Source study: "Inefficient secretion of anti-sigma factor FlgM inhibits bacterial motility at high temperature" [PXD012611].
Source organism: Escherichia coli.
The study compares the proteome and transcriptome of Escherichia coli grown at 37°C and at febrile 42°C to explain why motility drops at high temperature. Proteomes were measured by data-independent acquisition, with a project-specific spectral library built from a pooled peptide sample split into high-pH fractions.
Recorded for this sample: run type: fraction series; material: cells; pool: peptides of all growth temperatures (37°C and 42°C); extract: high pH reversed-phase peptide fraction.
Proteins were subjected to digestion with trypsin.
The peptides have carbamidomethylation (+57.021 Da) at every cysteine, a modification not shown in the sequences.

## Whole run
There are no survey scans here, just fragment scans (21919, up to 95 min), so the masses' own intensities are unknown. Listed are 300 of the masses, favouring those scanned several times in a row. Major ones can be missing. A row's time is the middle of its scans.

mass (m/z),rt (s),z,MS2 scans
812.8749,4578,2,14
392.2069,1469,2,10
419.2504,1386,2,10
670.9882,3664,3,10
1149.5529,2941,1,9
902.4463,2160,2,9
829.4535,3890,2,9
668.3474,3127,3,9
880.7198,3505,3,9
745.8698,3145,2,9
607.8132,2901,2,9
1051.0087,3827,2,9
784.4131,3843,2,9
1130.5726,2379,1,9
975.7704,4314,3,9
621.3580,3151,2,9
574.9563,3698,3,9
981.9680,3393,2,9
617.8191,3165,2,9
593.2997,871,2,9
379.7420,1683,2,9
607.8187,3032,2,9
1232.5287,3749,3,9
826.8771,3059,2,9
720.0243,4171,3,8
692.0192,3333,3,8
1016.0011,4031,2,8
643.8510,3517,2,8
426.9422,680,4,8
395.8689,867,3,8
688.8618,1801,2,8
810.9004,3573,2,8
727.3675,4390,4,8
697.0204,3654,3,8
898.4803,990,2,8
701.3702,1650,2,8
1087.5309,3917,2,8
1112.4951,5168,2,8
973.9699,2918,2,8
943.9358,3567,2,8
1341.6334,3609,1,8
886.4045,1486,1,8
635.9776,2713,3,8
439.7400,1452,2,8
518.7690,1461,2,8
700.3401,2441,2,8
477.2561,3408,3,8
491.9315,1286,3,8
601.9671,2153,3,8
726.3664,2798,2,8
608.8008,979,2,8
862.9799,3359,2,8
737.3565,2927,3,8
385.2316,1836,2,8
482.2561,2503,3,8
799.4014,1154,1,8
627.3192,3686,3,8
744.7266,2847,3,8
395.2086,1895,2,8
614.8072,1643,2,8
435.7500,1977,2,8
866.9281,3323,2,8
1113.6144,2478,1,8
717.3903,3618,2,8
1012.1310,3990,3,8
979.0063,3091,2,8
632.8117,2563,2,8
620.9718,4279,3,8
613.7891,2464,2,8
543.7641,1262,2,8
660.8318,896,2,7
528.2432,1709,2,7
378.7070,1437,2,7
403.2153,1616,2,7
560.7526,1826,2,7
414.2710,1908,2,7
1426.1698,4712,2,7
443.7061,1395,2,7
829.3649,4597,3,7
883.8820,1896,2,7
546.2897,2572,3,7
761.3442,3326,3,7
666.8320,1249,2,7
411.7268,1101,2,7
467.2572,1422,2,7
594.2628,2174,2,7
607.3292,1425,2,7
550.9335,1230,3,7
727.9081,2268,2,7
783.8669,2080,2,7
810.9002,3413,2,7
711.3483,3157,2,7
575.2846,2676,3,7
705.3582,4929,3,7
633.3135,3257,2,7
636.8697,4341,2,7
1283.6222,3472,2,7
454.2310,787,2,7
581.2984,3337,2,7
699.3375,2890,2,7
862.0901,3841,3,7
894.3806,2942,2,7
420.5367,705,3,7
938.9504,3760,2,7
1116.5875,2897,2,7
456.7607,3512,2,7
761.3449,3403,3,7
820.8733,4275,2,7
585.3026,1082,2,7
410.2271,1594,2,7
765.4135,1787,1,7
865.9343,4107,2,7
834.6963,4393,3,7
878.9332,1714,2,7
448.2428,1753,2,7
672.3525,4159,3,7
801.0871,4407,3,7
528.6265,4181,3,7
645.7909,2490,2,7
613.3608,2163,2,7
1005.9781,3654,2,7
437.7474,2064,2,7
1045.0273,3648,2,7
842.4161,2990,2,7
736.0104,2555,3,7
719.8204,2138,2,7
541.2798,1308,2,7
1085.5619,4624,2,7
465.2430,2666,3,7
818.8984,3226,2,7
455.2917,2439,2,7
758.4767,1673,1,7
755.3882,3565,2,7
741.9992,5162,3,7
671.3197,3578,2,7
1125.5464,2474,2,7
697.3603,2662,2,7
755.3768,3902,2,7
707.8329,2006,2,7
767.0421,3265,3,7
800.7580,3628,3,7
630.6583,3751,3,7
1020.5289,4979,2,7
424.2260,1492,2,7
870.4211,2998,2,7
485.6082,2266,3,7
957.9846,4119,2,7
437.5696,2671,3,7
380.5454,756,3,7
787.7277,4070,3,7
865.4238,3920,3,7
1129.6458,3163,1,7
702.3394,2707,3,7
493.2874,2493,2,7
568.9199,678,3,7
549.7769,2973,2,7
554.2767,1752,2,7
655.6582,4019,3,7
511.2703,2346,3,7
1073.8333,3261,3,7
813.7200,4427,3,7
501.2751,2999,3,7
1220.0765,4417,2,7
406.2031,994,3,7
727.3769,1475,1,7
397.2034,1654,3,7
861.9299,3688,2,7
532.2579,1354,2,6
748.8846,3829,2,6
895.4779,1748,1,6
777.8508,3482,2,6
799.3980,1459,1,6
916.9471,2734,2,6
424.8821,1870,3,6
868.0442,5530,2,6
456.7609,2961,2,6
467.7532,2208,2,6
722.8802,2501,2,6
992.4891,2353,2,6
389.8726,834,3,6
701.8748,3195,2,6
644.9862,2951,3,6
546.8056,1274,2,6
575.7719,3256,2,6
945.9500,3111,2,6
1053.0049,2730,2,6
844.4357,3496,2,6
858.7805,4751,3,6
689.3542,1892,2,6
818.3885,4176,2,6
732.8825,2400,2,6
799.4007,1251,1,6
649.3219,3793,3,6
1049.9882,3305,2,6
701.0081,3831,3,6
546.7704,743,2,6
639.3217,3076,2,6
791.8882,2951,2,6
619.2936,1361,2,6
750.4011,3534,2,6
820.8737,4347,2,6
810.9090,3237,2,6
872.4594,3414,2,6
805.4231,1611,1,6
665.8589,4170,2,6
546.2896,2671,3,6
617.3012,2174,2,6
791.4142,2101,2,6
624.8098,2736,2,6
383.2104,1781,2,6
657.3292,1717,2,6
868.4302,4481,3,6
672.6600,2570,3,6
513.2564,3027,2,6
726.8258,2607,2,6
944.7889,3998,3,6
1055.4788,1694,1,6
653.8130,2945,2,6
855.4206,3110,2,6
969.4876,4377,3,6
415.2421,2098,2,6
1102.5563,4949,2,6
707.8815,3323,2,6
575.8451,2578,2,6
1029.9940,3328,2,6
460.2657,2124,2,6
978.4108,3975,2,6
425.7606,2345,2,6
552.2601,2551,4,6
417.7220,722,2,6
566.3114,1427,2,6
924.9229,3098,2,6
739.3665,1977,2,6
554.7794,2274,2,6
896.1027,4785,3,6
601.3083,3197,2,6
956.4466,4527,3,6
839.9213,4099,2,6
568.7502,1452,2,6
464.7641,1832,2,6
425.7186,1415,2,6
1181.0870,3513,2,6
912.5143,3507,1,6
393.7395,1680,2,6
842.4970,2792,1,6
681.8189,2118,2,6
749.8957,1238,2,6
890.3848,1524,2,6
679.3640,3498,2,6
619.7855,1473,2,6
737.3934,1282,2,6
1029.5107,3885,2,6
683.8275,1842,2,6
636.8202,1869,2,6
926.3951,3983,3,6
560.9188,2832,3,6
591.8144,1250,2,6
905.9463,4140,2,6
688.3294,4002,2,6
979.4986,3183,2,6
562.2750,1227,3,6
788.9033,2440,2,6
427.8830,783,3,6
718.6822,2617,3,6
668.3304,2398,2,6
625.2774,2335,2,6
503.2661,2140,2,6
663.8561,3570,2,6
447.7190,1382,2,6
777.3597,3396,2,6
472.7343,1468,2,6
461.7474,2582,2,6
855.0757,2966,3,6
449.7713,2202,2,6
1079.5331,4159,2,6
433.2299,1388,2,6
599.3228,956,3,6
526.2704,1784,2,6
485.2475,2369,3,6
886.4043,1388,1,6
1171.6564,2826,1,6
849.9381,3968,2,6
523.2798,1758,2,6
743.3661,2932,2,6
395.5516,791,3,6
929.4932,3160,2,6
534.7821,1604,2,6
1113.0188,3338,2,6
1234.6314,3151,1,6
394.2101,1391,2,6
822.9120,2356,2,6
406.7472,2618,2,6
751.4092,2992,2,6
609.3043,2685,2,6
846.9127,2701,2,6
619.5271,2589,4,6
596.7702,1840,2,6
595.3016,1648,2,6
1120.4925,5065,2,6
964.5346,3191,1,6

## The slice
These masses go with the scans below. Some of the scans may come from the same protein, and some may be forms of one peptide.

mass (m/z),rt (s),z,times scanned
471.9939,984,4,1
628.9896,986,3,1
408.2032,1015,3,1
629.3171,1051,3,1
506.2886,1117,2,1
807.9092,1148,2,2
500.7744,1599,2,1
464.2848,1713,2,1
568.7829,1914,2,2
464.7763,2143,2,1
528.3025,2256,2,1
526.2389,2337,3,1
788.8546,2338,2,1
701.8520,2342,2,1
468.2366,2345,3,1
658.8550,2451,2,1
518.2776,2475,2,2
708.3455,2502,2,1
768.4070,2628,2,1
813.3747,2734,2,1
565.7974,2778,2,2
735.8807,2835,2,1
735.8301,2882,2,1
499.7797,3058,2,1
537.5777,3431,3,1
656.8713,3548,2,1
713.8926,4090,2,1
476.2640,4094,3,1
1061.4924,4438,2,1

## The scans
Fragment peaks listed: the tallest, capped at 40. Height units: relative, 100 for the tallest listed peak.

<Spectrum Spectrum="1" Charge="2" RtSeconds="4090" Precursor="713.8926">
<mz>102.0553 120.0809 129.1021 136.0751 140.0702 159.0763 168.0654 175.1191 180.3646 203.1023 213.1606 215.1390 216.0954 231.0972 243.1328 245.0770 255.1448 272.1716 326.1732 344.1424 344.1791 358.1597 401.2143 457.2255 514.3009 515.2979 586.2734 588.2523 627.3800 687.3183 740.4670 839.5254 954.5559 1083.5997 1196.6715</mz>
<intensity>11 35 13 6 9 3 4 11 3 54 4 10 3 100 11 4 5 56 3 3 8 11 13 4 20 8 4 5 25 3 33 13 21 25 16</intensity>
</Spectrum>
Matched peaks:
102.0553,Imm-E
175.1191,y1+
203.1023,a2+
213.1606,internal-VL
215.1390,internal-EI-CO
231.0972,b2+
243.1328,internal-EI
245.0770,internal-ED
255.1448,y2-NH3+
272.1716,y2+
326.1732,b3-H2O+
344.1424,internal-EDV
344.1791,b3+
358.1597,internal-IED
401.2143,y3+
457.2255,internal-IEDV
514.3009,y4+
588.2523,b5+
627.3800,y5+
687.3183,b6+
740.4670,y6+
839.5254,y7+
954.5559,y8+
1083.5997,y9+
1196.6715,y10+
Peptide: TEIEDVLILEPR (prob. 99%)
Source protein: dTDP-4-dehydrorhamnose 3,5-epimerase (rfbC, P37745)

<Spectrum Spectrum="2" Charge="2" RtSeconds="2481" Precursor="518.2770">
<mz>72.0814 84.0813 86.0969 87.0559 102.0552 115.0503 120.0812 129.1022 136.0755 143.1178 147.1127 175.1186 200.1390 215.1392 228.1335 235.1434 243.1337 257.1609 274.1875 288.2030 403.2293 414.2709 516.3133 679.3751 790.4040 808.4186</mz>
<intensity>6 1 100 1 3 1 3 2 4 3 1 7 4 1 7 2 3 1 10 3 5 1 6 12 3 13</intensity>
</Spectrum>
Matched peaks:
72.0814,Imm-V
86.0969,Imm-L/I
87.0559,a2+
102.0552,Imm-E
115.0503,b2+
136.0755,Imm-Y
175.1186,y1+
200.1390,a3+
215.1392,internal-IE-CO
228.1335,b3+
243.1337,internal-IE
257.1609,y2-NH3+
274.1875,y2+
403.2293,y3+
516.3133,y4+
679.3751,y5+
790.4040,y6-H2O+
808.4186,y6+
Peptide: GGIEYIEVR (prob. 99%)
Source protein: Glutamate--cysteine ligase (gshA, Q8X900)

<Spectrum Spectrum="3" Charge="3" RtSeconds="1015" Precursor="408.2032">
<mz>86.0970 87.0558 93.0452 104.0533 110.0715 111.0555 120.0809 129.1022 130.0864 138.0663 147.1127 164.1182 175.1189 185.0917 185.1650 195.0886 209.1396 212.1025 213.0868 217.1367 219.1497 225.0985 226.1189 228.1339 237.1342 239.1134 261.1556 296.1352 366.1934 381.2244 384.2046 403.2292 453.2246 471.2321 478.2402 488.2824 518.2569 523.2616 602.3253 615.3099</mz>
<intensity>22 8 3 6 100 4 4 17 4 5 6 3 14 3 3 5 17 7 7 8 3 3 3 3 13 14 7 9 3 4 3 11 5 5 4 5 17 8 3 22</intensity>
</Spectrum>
Matched peaks:
110.0715,Imm-H
120.0809,Imm-F
175.1189,y1+
185.0917,internal-PD-CO
209.1396,a2+
213.0868,internal-PD
225.0985,internal-SH
237.1342,b2+
366.1934,b3-H2O+
384.2046,b3+
403.2292,y3+
453.2246,b4-H2O+
471.2321,b4+
518.2569,y4+
615.3099,y5+
Peptide: HVFSHPDVER (prob. 99%)
Source protein: Deoxyguanosinetriphosphate triphosphohydrolase (dgt, P15723)

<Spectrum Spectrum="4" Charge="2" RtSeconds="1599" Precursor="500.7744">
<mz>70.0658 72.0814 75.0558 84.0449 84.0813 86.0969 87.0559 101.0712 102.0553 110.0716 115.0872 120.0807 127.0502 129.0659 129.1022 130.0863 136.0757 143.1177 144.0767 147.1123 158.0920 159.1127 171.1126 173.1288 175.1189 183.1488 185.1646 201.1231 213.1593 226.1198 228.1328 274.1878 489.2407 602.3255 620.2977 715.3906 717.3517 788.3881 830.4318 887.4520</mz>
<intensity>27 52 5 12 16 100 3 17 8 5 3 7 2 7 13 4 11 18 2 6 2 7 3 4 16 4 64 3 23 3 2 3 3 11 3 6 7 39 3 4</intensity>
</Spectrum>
Matched peaks:
72.0814,Imm-V
84.0449,Imm-E-H2O
86.0969,Imm-L/I
87.0559,Imm-N
102.0553,Imm-E
143.1177,internal-VA-CO
158.0920,y1-NH3+
171.1126,internal-VA
175.1189,y1+
185.1646,a2+
213.1593,b2+
228.1328,internal-IN
489.2407,y4+
602.3255,y5+
717.3517,y6+
788.3881,y7+
887.4520,y8+
Peptide: LVADINAER (prob. 99%)
Source protein: Probable chaperone-like protein YdbL (ydbL, P76076)

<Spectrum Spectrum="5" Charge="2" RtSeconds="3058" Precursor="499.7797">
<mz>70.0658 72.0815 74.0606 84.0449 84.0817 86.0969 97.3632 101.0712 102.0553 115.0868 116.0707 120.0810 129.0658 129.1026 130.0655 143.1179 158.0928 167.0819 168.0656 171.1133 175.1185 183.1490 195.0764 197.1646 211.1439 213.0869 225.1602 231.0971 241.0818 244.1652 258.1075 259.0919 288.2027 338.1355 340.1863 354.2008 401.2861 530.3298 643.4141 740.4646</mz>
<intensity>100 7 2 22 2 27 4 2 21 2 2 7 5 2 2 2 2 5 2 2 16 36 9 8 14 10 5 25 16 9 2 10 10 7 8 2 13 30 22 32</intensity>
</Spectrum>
Matched peaks:
70.0658,Imm-P
84.0449,Imm-E-H2O
86.0969,Imm-L/I
102.0553,a1+
158.0928,y1-NH3+
175.1185,y1+
183.1490,internal-PL-CO
211.1439,internal-PL
231.0971,a2+
241.0818,b2-H2O+
259.0919,b2+
288.2027,y2+
338.1355,b3-H2O+
340.1863,internal-EPL
401.2861,y3+
530.3298,y4+
643.4141,y5+
740.4646,y6+
Peptide: EEPLEILR (prob. 99%)
Source protein: Glutamate--cysteine ligase (gshA, Q8X900)

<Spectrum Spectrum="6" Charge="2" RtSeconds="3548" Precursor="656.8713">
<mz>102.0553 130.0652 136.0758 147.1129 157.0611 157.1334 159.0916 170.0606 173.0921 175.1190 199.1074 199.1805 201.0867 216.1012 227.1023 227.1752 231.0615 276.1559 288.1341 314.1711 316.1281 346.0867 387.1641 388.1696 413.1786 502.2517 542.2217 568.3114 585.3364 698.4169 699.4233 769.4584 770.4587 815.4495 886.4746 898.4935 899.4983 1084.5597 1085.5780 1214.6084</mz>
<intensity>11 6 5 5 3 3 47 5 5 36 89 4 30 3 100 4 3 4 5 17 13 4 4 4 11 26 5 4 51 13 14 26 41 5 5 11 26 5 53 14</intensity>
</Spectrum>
Matched peaks:
102.0553,a1+
147.1129,y1+
173.0921,a2+
201.0867,b2+
276.1559,y2+
314.1711,b3+
388.1696,y3-NH3+
502.2517,y4+
698.4169,b7+
815.4495,y7+
Peptide: EALLAVTIPEEK (prob. 98%)
Source protein: L-threonine dehydratase biosynthetic IlvA (ilvA, P04968)

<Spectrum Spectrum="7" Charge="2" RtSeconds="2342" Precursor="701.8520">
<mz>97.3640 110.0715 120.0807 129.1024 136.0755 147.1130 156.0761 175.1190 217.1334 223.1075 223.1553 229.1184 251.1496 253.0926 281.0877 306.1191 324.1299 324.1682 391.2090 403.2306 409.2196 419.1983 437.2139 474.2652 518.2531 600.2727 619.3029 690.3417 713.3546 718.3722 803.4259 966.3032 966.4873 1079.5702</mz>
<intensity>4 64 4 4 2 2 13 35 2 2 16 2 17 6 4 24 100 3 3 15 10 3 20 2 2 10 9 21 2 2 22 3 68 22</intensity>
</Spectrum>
Matched peaks:
110.0715,Imm-H
136.0755,Imm-Y
175.1190,y1+
223.1553,internal-HI-CO
229.1184,internal-DL
251.1496,internal-HI
253.0926,internal-DH
306.1191,b3-H2O+
324.1299,b3+
403.2306,y3+
409.2196,a4+
419.1983,b4-H2O+
437.2139,b4+
518.2531,y4+
600.2727,b5+
619.3029,y5+
690.3417,y6+
713.3546,b6+
803.4259,y7+
966.4873,y8+
1079.5702,y9+
Peptide: ADHIYLATDLDR (prob. 99%)
Source protein: DNA topoisomerase 1 (topA, P06612)

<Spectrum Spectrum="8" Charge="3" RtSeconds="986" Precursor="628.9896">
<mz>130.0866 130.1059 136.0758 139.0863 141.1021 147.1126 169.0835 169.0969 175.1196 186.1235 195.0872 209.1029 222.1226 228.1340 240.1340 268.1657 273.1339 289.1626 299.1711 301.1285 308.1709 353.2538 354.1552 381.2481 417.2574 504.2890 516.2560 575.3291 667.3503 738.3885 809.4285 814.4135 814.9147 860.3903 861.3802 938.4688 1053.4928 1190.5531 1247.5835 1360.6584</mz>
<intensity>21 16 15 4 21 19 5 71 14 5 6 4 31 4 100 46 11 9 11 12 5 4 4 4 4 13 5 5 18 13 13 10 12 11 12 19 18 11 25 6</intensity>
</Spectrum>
Matched peaks:
136.0758,Imm-Y
169.0969,b3-H2O++
175.1196,y1+
195.0872,internal-GH
240.1340,b2-H2O+
268.1657,internal-PAV
289.1626,y2+
308.1709,internal-LGH
381.2481,internal-PAVL
417.2574,y3+
504.2890,y4+
575.3291,internal-PAVLGH
667.3503,y5+
738.3885,y6+
809.4285,y7+
814.4135,y15++
814.9147,y15++ isotope
938.4688,y8+
1053.4928,y9+
1190.5531,y10+
1247.5835,y11+
1360.6584,y12+
Peptide: EKPAVLGHDEAAYSKNR (prob. 99%)
Source protein: Peptidoglycan-associated lipoprotein (pal, P0A913)

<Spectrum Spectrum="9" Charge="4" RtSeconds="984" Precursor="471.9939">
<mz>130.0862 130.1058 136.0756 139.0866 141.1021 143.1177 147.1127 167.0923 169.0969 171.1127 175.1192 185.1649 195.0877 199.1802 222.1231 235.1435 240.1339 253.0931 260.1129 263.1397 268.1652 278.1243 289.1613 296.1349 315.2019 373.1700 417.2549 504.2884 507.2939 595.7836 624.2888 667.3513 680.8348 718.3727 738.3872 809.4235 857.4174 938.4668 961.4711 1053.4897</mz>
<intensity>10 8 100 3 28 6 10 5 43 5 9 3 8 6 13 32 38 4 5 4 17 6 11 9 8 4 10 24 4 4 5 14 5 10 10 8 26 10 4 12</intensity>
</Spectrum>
Same neutral mass as scan 8, in a different charge state and at about the same time. Shared peaks include that scan's y2+, y3+, y4+, y5+, y6+, y7+, y8+ and y9+.
Matched peaks:
136.0756,Imm-Y
143.1177,internal-AV-CO
167.0923,internal-GH-CO
169.0969,b3-H2O++
171.1127,internal-AV
175.1192,y1+
195.0877,internal-GH
240.1339,b2-H2O+
253.0931,internal-HD
268.1652,internal-PAV
289.1613,y2+
417.2549,y3+
504.2884,y4+
507.2939,b5-H2O+
595.7836,y10++
624.2888,y11++
667.3513,y5+
680.8348,y12++
738.3872,y6+
809.4235,y7+
938.4668,y8+
1053.4897,y9+
Peptide: EKPAVLGHDEAAYSKNR (prob. 99%)
Source protein: Peptidoglycan-associated lipoprotein (pal, P0A913)

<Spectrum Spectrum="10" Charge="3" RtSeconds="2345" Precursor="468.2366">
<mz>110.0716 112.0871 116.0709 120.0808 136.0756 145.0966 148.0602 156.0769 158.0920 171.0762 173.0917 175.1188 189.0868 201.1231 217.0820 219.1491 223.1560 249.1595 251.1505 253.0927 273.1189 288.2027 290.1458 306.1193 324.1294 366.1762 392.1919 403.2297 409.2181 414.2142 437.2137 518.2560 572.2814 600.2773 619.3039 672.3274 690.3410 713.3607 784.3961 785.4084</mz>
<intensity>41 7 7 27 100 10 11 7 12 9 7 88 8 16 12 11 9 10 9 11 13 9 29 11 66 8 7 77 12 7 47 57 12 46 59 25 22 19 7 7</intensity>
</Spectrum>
Same neutral mass as scan 7, at another charge and at about the same time. The peaks in common include that scan's b4+, b5+, b6+, y1+, y3+, y4+, y5+ and y6+.
Matched peaks:
110.0716,Imm-H
112.0871,Imm-R-NH3
136.0756,Imm-Y
145.0966,internal-AT-CO
158.0920,y1-NH3+
173.0917,internal-AT
175.1188,y1+
189.0868,internal-TD-CO
217.0820,internal-TD
223.1560,internal-HI-CO
251.1505,internal-HI
253.0927,internal-DH
273.1189,y2-NH3+
290.1458,y2+
306.1193,b3-H2O+
324.1294,b3+
366.1762,internal-DHI
403.2297,y3+
409.2181,a4+
414.2142,internal-HIY
437.2137,b4+
518.2560,y4+
572.2814,a5+
600.2773,b5+
619.3039,y5+
672.3274,y6-H2O+
690.3410,y6+
713.3607,b6+
784.3961,b7+
785.4084,y7-H2O+
Peptide: ADHIYLATDLDR (prob. 99%)
Source protein: DNA topoisomerase 1 (topA, P06612)

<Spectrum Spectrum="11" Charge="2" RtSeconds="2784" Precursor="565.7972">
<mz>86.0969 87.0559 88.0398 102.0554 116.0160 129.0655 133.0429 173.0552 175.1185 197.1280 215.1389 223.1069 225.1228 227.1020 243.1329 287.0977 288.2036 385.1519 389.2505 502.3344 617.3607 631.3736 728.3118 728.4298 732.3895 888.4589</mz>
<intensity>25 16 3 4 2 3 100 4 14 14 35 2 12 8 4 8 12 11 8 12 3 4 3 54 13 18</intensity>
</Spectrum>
Matched peaks:
86.0969,Imm-L/I
102.0554,a1+
133.0429,Imm-C(cam)
175.1185,y1+
215.1389,a2+
225.1228,b2-H2O+
227.1020,internal-PE
243.1329,b2+
288.2036,y2+
385.1519,b3-H2O+
389.2505,y3+
502.3344,y4+
631.3736,y5+
728.4298,y6+
888.4589,y7+
Peptide: EICPELTLR (prob. 99%)
Source protein: Ribosomal protein uS12 methylthiotransferase RimO (rimO, P0AEI5)

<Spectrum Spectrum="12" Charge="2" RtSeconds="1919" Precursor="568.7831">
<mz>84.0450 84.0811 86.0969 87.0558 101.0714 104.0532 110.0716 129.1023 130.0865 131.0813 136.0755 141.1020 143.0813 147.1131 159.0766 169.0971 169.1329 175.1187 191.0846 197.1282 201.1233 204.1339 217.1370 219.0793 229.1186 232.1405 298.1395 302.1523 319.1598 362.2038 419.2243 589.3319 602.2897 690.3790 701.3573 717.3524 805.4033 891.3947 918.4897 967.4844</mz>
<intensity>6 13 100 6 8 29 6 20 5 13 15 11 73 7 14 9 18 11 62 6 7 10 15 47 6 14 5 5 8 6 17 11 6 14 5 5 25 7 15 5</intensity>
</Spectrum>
Matched peaks:
84.0811,Imm-K-NH3
86.0969,Imm-L/I
104.0532,Imm-M
129.1023,y1-H2O+
130.0865,y1-NH3+
131.0813,internal-TG-CO
147.1131,y1+
159.0766,internal-TG
191.0846,a2+
201.1233,internal-ID-CO
204.1339,y2+
219.0793,b2+
229.1186,internal-ID
362.2038,y4+
419.2243,y5+
589.3319,y7+
690.3790,y8+
805.4033,y9+
918.4897,y10+
Peptide: SMIDTGIGGTGK (prob. 99%)
Source protein: Glutamate--cysteine ligase (gshA, Q8X900)

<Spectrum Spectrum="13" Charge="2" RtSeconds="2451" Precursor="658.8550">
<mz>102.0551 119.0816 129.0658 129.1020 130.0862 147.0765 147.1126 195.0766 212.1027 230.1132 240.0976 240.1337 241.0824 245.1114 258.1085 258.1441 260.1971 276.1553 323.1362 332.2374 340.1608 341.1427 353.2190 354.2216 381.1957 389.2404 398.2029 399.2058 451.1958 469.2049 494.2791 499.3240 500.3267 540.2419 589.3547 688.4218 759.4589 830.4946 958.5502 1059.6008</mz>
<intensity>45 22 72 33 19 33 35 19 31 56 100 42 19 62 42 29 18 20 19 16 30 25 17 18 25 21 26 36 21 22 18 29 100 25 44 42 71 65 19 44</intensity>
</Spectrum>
Matched peaks:
102.0551,a1+
129.1020,y1-H2O+
130.0862,y1-NH3+
147.1126,y1+
230.1132,a2+
240.0976,b2-H2O+
241.0824,b2-NH3+
258.1085,b2+
258.1441,y2-H2O+
276.1553,y2+
341.1427,b3-H2O+
389.2404,y3+
469.2049,b4-H2O+
540.2419,b5-H2O+
589.3547,y5+
688.4218,y6+
759.4589,y7+
830.4946,y8+
958.5502,y9+
1059.6008,y10+
Peptide: EQTQAAVSLLEK (prob. 99%)
Source protein: DNA topoisomerase 1 (topA, P06612)

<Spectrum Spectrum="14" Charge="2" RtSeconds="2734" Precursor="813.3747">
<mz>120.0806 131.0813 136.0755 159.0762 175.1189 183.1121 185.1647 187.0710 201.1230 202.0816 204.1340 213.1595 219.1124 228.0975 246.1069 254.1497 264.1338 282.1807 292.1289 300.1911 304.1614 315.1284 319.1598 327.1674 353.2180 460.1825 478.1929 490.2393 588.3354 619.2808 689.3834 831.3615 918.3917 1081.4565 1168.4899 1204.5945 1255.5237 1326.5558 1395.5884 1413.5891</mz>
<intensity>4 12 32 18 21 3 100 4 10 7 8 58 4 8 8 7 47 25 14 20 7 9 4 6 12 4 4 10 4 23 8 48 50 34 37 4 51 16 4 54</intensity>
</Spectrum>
Matched peaks:
131.0813,internal-SA-CO
136.0755,Imm-Y
159.0762,internal-SA
175.1189,y1+
183.1121,internal-LS-H2O
185.1647,a2+
201.1230,internal-LS
213.1595,b2+
228.0975,internal-SAS-H2O
246.1069,internal-SAS
282.1807,b3-H2O+
300.1911,b3+
304.1614,y2+
353.2180,b4-H2O+
490.2393,y3+
619.2808,y4+
831.3615,y6+
918.3917,y7+
1081.4565,y8+
1168.4899,y9+
1255.5237,y10+
1326.5558,y11+
1395.5884,y12-H2O+
1413.5891,y12+
Peptide: VLSASSYSPDEWER (prob. 99%)
Source protein: Signal transduction protein PmrD (pmrD, P37590)

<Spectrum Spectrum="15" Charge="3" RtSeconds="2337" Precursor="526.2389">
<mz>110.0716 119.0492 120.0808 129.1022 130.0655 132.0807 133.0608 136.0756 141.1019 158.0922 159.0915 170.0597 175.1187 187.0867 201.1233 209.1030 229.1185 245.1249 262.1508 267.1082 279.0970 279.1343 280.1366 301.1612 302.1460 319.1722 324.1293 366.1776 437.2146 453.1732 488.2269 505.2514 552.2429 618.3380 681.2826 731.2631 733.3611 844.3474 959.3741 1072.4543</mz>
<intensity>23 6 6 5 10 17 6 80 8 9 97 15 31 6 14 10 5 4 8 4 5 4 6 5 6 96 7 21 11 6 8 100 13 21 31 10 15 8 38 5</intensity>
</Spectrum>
Matched peaks:
110.0716,Imm-H
136.0756,Imm-Y
158.0922,y1-NH3+
159.0915,Imm-W
175.1187,y1+
201.1233,a2+
209.1030,internal-HA
229.1185,b2+
245.1249,y2-NH3+
262.1508,y2+
267.1082,internal-EH
279.0970,internal-YD
301.1612,y3-H2O+
302.1460,y3-NH3+
319.1722,y3+
324.1293,internal-HAD
366.1776,b3+
437.2146,b4+
453.1732,internal-EHAD
488.2269,y4-NH3+
505.2514,y4+
552.2429,b5+
618.3380,y5+
681.2826,b6+
733.3611,y6+
844.3474,b7+
959.3741,b8+
1072.4543,b9+
Peptide: VEHADEYDLWGSR (prob. 99%)
Source protein: Ribosomal protein uS12 methylthiotransferase RimO (rimO, P0AEI5)

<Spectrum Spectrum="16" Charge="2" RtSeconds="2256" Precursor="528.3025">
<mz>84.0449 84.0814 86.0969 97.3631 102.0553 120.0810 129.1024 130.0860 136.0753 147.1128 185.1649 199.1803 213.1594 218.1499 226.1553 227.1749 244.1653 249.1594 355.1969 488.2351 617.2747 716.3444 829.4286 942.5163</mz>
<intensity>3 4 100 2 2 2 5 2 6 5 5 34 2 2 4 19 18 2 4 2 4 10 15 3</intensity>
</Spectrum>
Matched peaks:
84.0449,Imm-E-H2O
84.0814,Imm-K-NH3
86.0969,Imm-L/I
102.0553,Imm-E
129.1024,y1-H2O+
130.0860,y1-NH3+
147.1128,y1+
185.1649,internal-IV-CO
199.1803,a2+
213.1594,internal-IV
226.1553,y2-H2O+
227.1749,b2+
244.1653,y2+
355.1969,y3-H2O+
488.2351,y4+
617.2747,y5+
716.3444,y6+
829.4286,y7+
942.5163,y8+
Peptide: ILIVEDEPK (prob. 99%)
Source protein: Transcriptional regulatory protein BaeR (baeR, P69228)

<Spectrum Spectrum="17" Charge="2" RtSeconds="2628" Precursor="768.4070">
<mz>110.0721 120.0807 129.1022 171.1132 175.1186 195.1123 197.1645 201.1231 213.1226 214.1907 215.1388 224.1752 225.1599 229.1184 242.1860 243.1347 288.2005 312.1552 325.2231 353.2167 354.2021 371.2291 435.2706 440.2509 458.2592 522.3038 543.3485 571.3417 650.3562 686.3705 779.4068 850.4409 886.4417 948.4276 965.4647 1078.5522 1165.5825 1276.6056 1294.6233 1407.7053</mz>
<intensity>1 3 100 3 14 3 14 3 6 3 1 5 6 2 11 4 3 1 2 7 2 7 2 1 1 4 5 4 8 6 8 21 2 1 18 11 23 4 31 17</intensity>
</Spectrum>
Matched peaks:
120.0807,Imm-F
175.1186,y1+
201.1231,internal-SL
214.1907,a2+
215.1388,internal-LE-CO
224.1752,b2-H2O+
225.1599,b2-NH3+
229.1184,internal-LD
242.1860,b2+
243.1347,internal-LE
288.2005,y2+
353.2167,b3-H2O+
354.2021,b3-NH3+
371.2291,b3+
435.2706,y3+
440.2509,b4-H2O+
458.2592,b4+
522.3038,y4+
543.3485,a5+
571.3417,b5+
650.3562,y5+
686.3705,b6+
779.4068,y6+
850.4409,y7+
886.4417,b8+
965.4647,y8+
1078.5522,y9+
1165.5825,y10+
1276.6056,y11-H2O+
1294.6233,y11+
1407.7053,y12+
Peptide: KLESLDAEQSFIR (prob. 99%)
Source protein: Transcriptional regulatory protein BaeR (baeR, P69228)

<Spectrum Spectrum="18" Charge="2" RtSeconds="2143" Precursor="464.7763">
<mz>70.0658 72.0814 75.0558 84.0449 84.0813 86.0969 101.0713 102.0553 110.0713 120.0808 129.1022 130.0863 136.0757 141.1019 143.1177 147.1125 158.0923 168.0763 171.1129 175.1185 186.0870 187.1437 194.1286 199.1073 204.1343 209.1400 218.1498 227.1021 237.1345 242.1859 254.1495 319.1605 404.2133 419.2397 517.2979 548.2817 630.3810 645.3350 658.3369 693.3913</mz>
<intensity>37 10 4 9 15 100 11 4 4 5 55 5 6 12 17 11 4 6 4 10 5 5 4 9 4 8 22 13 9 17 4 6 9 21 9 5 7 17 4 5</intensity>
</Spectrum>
Matched peaks:
84.0449,Imm-Q-NH3
84.0813,Imm-K-NH3
86.0969,Imm-L/I
101.0713,a1+
129.1022,y1-H2O+
130.0863,y1-NH3+
147.1125,y1+
158.0923,a2+
168.0763,b2-H2O+
186.0870,b2+
218.1498,y2+
404.2133,y4+
517.2979,y5+
630.3810,y6+
693.3913,b7-H2O+
Peptide: QGILLADAK (prob. 99%)
Source protein: Quorum-sensing regulator protein G (qseG, P0AD45)

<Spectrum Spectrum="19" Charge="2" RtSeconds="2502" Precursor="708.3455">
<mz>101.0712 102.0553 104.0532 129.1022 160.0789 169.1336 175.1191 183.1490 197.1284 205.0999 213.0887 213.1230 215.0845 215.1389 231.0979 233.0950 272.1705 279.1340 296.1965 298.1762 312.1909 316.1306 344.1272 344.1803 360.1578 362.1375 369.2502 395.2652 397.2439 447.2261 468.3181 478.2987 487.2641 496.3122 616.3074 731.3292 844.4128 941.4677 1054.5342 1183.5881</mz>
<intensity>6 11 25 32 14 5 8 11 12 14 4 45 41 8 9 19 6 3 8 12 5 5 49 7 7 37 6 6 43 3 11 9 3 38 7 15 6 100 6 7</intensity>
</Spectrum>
Matched peaks:
102.0553,Imm-E
104.0532,Imm-M
175.1191,y1+
205.0999,a2+
213.0887,internal-TE-H2O
215.0845,b2-H2O+
231.0979,internal-TE
233.0950,b2+
272.1705,y2+
344.1272,b3-H2O+
344.1803,internal-TEL
362.1375,b3+
487.2641,y4+
616.3074,y5+
731.3292,y6+
844.4128,y7+
941.4677,y8+
1183.5881,y10+
Peptide: MTELPIDENTPR (prob. 99%)
Source protein: Transcriptional regulatory protein BaeR (baeR, P69228)

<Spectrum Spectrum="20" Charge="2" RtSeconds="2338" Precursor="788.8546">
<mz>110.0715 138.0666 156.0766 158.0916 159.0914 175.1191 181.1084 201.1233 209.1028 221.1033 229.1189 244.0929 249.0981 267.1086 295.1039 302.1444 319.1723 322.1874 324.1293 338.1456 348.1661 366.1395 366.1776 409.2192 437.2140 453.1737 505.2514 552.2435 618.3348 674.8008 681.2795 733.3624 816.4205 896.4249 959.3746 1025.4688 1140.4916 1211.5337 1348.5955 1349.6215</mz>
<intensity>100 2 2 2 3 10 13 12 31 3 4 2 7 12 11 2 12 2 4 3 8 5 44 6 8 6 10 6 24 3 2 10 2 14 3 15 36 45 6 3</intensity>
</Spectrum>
The same neutral mass as scan 15, in a different charge state and at about the same time. Shared peaks include scan 15's b5+, b6+, b8+, y1+, y3+, y4+, y5+ and y6+.
Matched peaks:
110.0715,Imm-H
158.0916,y1-NH3+
159.0914,Imm-W
175.1191,y1+
181.1084,internal-HA-CO
201.1233,a2+
209.1028,internal-HA
229.1189,b2+
249.0981,internal-EH-H2O
267.1086,internal-EH
302.1444,y3-NH3+
319.1723,y3+
324.1293,internal-HAD
338.1456,internal-EHA
348.1661,b3-H2O+
366.1776,b3+
409.2192,a4+
437.2140,b4+
453.1737,internal-EHAD
505.2514,y4+
552.2435,b5+
618.3348,y5+
674.8008,y11++
681.2795,b6+
733.3624,y6+
896.4249,y7+
959.3746,b8+
1025.4688,y8+
1140.4916,y9+
1211.5337,y10+
1348.5955,y11+
Peptide: VEHADEYDLWGSR (prob. 99%)
Source protein: Ribosomal protein uS12 methylthiotransferase RimO (rimO, P0AEI5)

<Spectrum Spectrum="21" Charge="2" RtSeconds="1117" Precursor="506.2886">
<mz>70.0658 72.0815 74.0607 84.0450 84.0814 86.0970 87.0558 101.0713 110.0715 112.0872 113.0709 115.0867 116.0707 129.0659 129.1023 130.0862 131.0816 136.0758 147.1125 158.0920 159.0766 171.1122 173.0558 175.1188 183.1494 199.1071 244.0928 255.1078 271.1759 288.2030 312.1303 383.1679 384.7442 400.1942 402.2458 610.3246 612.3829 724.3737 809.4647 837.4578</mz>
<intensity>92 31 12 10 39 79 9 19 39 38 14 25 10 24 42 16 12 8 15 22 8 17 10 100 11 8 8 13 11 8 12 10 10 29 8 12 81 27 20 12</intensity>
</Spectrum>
Matched peaks:
70.0658,Imm-P
86.0970,Imm-L/I
87.0558,Imm-N
101.0713,a2+
112.0872,Imm-R-NH3
129.0659,b2+
158.0920,y1-NH3+
173.0558,internal-GD
175.1188,y1+
244.0928,b3+
271.1759,y2-NH3+
288.2030,y2+
383.1679,b4-NH3+
384.7442,y6++
400.1942,b4+
402.2458,y3+
610.3246,b6+
612.3829,y5+
724.3737,b7+
809.4647,a8+
837.4578,b8+
Peptide: AGDRPINLR (prob. 99%)
Source protein: Right origin-binding protein (rob, P0ACI1)

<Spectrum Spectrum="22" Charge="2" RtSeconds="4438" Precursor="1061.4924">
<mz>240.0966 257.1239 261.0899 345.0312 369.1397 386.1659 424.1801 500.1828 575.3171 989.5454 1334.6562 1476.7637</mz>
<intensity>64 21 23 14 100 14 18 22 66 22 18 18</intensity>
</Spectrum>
Matched peaks:
240.0966,b2-NH3+
257.1239,b2+
261.0899,internal-EM
369.1397,b3-NH3+
386.1659,b3+
500.1828,b4-NH3+
575.3171,y4+
989.5454,y8+
1334.6562,y11+
Peptide: QQEMEAADTEPFAVWLEK (prob. 90%)
Source protein: Glutamate--cysteine ligase (gshA, Q8X900)

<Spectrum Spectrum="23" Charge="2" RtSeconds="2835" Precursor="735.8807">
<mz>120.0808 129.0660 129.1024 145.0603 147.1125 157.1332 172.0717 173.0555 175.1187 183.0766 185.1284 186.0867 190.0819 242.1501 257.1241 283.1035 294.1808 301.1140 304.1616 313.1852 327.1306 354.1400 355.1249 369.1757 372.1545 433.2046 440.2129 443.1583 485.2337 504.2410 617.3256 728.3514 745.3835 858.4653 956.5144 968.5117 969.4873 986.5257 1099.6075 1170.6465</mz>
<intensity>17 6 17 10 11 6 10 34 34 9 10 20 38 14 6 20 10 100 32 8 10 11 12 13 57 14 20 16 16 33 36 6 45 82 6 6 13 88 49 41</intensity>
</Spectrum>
Matched peaks:
145.0603,a2+
157.1332,internal-AL-CO
173.0555,b2+
175.1187,y1+
185.1284,internal-AL
186.0867,internal-GQ
242.1501,internal-LQ
257.1241,internal-GQA
283.1035,b3-H2O+
301.1140,b3+
304.1616,y2+
313.1852,internal-QAL
354.1400,b4-H2O+
355.1249,b4-NH3+
372.1545,b4+
433.2046,y3+
485.2337,b5+
504.2410,y4+
617.3256,y5+
728.3514,y6-NH3+
745.3835,y6+
858.4653,y7+
968.5117,y8-H2O+
986.5257,y8+
1099.6075,y9+
1170.6465,y10+
Peptide: DGQALQLQLAEER (prob. 99%)
Source protein: Quorum-sensing regulator protein G (qseG, P0AD45)

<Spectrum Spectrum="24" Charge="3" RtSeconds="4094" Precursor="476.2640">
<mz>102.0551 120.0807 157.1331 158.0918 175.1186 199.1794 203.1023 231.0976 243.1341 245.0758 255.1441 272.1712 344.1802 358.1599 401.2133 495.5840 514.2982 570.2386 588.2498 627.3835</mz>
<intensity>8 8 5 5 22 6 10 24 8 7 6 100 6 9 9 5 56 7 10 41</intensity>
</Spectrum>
The same neutral mass as scan 1, in a different charge state and at about the same time. Shared peaks include scan 1's b2+, b3+, b5+, y1+, y2+, y3+, y4+ and y5+.
Matched peaks:
102.0551,Imm-E
158.0918,y1-NH3+
175.1186,y1+
203.1023,a2+
231.0976,b2+
243.1341,internal-EI
245.0758,internal-ED
255.1441,y2-NH3+
272.1712,y2+
344.1802,b3+
358.1599,internal-IED
401.2133,y3+
514.2982,y4+
570.2386,b5-H2O+
588.2498,b5+
627.3835,y5+
Peptide: TEIEDVLILEPR (prob. 99%)
Source protein: dTDP-4-dehydrorhamnose 3,5-epimerase (rfbC, P37745)

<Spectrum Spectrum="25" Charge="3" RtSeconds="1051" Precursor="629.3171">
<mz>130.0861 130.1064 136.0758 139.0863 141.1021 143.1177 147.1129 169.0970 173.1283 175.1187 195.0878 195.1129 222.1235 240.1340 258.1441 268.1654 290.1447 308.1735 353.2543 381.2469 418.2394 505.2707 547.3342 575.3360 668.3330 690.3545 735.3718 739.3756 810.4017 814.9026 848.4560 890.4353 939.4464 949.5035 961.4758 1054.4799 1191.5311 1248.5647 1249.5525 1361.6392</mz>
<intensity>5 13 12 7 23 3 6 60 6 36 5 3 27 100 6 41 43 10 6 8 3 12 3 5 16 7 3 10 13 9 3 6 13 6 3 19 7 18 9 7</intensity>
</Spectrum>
Against scan 8, the neutral mass is about 0.98 Da heavier. Shared peaks include scan 8's y1+. Shifted by that mass: that scan's y2+ to 290.1447, y3+ to 418.2394, y4+ to 505.2707, y5+ to 668.3330, y6+ to 739.3756.
Matched peaks:
136.0758,Imm-Y
169.0970,b3-H2O++
175.1187,y1+
195.0878,internal-GH
240.1340,b2-H2O+
258.1441,b2+
268.1654,internal-PAV
290.1447,y2+
381.2469,internal-PAVL
418.2394,y3+
505.2707,y4+
668.3330,y5+
739.3756,y6+
810.4017,y7+
814.9026,y15++
939.4464,y8+
1054.4799,y9+
1191.5311,y10+
1248.5647,y11+
1361.6392,y12+
Peptide: EKPAVLGHDEAAYSKN[Deamidated]R (prob. 99%)
Source protein: Peptidoglycan-associated lipoprotein (pal, P0A913)

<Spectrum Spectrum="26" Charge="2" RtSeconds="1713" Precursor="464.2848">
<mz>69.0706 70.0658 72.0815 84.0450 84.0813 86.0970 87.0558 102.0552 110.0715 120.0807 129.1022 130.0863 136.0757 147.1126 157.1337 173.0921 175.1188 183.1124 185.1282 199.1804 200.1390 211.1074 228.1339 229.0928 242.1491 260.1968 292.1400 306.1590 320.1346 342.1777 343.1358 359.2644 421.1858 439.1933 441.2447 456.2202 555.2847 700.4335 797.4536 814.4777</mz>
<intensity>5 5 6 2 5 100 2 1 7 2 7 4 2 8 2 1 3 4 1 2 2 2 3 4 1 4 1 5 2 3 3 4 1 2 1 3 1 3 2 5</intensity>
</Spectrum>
Matched peaks:
72.0815,Imm-V
84.0813,Imm-K-NH3
86.0970,Imm-L/I
87.0558,Imm-N
129.1022,y1-H2O+
130.0863,y1-NH3+
147.1126,y1+
200.1390,a2+
211.1074,b2-NH3+
228.1339,b2+
229.0928,internal-NN
260.1968,y2+
342.1777,b3+
343.1358,internal-NNN
359.2644,y3+
439.1933,b4-NH3+
441.2447,internal-NNIV
456.2202,b4+
700.4335,y6+
797.4536,y7-NH3+
814.4777,y7+
Peptide: INNNIVLK (prob. 99%)
Source protein: Uncharacterized protein YehS (yehS, P33355)

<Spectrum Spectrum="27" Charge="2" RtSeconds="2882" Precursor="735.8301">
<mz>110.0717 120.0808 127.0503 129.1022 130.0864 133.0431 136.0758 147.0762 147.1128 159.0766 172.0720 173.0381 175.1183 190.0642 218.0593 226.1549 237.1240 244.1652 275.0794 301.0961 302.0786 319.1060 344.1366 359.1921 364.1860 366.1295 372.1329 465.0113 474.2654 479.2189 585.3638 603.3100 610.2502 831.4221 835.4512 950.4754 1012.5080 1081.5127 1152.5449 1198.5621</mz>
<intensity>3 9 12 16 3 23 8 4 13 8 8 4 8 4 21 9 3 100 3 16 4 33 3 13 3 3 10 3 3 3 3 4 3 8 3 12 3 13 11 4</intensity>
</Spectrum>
Matched peaks:
129.1022,y1-H2O+
130.0864,y1-NH3+
133.0431,a1+
136.0758,Imm-Y
147.1128,y1+
159.0766,internal-GT
190.0642,a2+
218.0593,b2+
226.1549,y2-H2O+
244.1652,y2+
301.0961,b3-H2O+
319.1060,b3+
359.1921,y3+
364.1860,internal-SYL
366.1295,internal-DSY
372.1329,b4-H2O+
585.3638,y5+
835.4512,y7+
950.4754,y8+
1081.5127,y9+
1152.5449,y10+
Peptide: CGTAMDSYLIDPK (prob. 99%)
Source protein: DNA topoisomerase 1 (topA, P06612)

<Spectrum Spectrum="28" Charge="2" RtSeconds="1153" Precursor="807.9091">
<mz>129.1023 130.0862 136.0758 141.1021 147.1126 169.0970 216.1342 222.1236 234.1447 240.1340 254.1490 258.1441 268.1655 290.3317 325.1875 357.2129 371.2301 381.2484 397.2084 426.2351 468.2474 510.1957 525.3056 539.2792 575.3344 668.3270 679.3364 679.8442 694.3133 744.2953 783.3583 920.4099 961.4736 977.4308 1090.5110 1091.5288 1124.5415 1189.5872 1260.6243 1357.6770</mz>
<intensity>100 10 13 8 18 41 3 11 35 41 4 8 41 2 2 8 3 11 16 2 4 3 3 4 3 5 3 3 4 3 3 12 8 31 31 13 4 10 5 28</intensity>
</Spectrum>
Compared with scan 9, the neutral mass is about 270.14 Da lighter. Moved by the same mass: scan 9's y3+ to 147.1126 (y1+ here), y4+ to 234.1447 (y2+ here), y5+ to 397.2084 (y3+ here), y6+ to 468.2474 (y4+ here), y7+ to 539.2792 (y5+ here).
Matched peaks:
129.1023,y1-H2O+
130.0862,y1-NH3+
136.0758,Imm-Y
141.1021,internal-PA-CO
147.1126,y1+
169.0970,internal-PA
216.1342,y2-H2O+
234.1447,y2+
240.1340,b2-H2O+
258.1441,b2+
268.1655,internal-PAV
381.2484,internal-PAVL
397.2084,y3+
426.2351,b4+
468.2474,y4+
525.3056,b5+
539.2792,y5+
575.3344,internal-PAVLGH
668.3270,y6+
679.3364,y13++
679.8442,y13++ isotope
783.3583,y7+
920.4099,y8+
977.4308,y9+
1090.5110,y10+
1189.5872,y11+
1260.6243,y12+
1357.6770,y13+
Peptide: EKPAVLGHDEAAYSK (prob. 99%)
Source protein: Peptidoglycan-associated lipoprotein (pal, P0A913)

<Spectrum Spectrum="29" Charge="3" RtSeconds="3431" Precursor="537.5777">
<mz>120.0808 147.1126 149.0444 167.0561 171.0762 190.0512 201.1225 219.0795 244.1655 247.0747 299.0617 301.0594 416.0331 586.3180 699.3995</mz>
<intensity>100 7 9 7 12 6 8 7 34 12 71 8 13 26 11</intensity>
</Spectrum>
Matched peaks:
120.0808,Imm-F
147.1126,y1+
219.0795,a2+
244.1655,y2+
247.0747,b2+
586.3180,y5+
699.3995,y6+
Peptide: DMTCQEFIDLNPK (prob. 90%)
Source protein: Acid stress chaperone HdeB (hdeB, P0AET2)

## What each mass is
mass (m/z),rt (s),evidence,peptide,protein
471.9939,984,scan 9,EKPAVLGHDEAAYSKNR,pal
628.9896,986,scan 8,EKPAVLGHDEAAYSKNR,pal
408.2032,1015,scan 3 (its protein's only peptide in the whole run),HVFSHPDVER,dgt (rests on one peptide)
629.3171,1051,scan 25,EKPAVLGHDEAAYSKN[Deamidated]R,pal
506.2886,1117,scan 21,AGDRPINLR,rob
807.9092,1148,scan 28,EKPAVLGHDEAAYSK,pal
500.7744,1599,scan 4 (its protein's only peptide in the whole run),LVADINAER,ydbL (rests on one peptide)
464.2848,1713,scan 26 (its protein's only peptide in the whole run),INNNIVLK,yehS (rests on one peptide)
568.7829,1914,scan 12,SMIDTGIGGTGK,gshA
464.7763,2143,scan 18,QGILLADAK,qseG
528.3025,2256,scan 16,ILIVEDEPK,baeR
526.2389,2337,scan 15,VEHADEYDLWGSR,rimO
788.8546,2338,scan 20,VEHADEYDLWGSR,rimO
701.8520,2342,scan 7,ADHIYLATDLDR,topA
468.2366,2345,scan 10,ADHIYLATDLDR,topA
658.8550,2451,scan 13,EQTQAAVSLLEK,topA
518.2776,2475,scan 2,GGIEYIEVR,gshA
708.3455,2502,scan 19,MTELPIDENTPR,baeR
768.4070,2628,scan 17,KLESLDAEQSFIR,baeR
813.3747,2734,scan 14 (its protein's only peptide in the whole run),VLSASSYSPDEWER,pmrD (rests on one peptide)
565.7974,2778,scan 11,EICPELTLR,rimO
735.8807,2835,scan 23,DGQALQLQLAEER,qseG
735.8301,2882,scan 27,CGTAMDSYLIDPK,topA
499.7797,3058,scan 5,EEPLEILR,gshA
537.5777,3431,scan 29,DMTCQEFIDLNPK,hdeB
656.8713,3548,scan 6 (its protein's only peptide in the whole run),EALLAVTIPEEK,ilvA (rests on one peptide)
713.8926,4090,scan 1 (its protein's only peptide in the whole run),TEIEDVLILEPR,rfbC (rests on one peptide)
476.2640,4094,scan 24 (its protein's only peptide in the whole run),TEIEDVLILEPR,rfbC (rests on one peptide)
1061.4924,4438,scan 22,QQEMEAADTEPFAVWLEK,gshA

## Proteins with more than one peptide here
- Scans 2, 5, 12 and 22: 4 peptides of Glutamate--cysteine ligase (gshA, Q8X900). These scans cover residues 322-330, 454-465, 477-484 and 499-516 of its 518 residues.
- Scans 7, 10, 13 and 27: 3 peptides of DNA topoisomerase 1 (topA, P06612). These scans cover residues 103-114, 252-263 and 665-677 of its 865 residues.
- Scans 8, 9, 25 and 28: 2 peptides of Peptidoglycan-associated lipoprotein (pal, P0A913). These scans cover residues 151-167 of its 173 residues.
- Scans 11, 15 and 20: 2 peptides of Ribosomal protein uS12 methylthiotransferase RimO (rimO, P0AEI5). These scans cover residues 293-301 and 428-440 of its 441 residues.
- Scans 16, 17 and 19: 3 peptides of Transcriptional regulatory protein BaeR (baeR, P69228). These scans cover residues 1-21 and 211-223 of its 240 residues.
- Scans 18 and 23: 2 peptides of Quorum-sensing regulator protein G (qseG, P0AD45). These scans cover residues 107-115 and 148-160 of its 237 residues.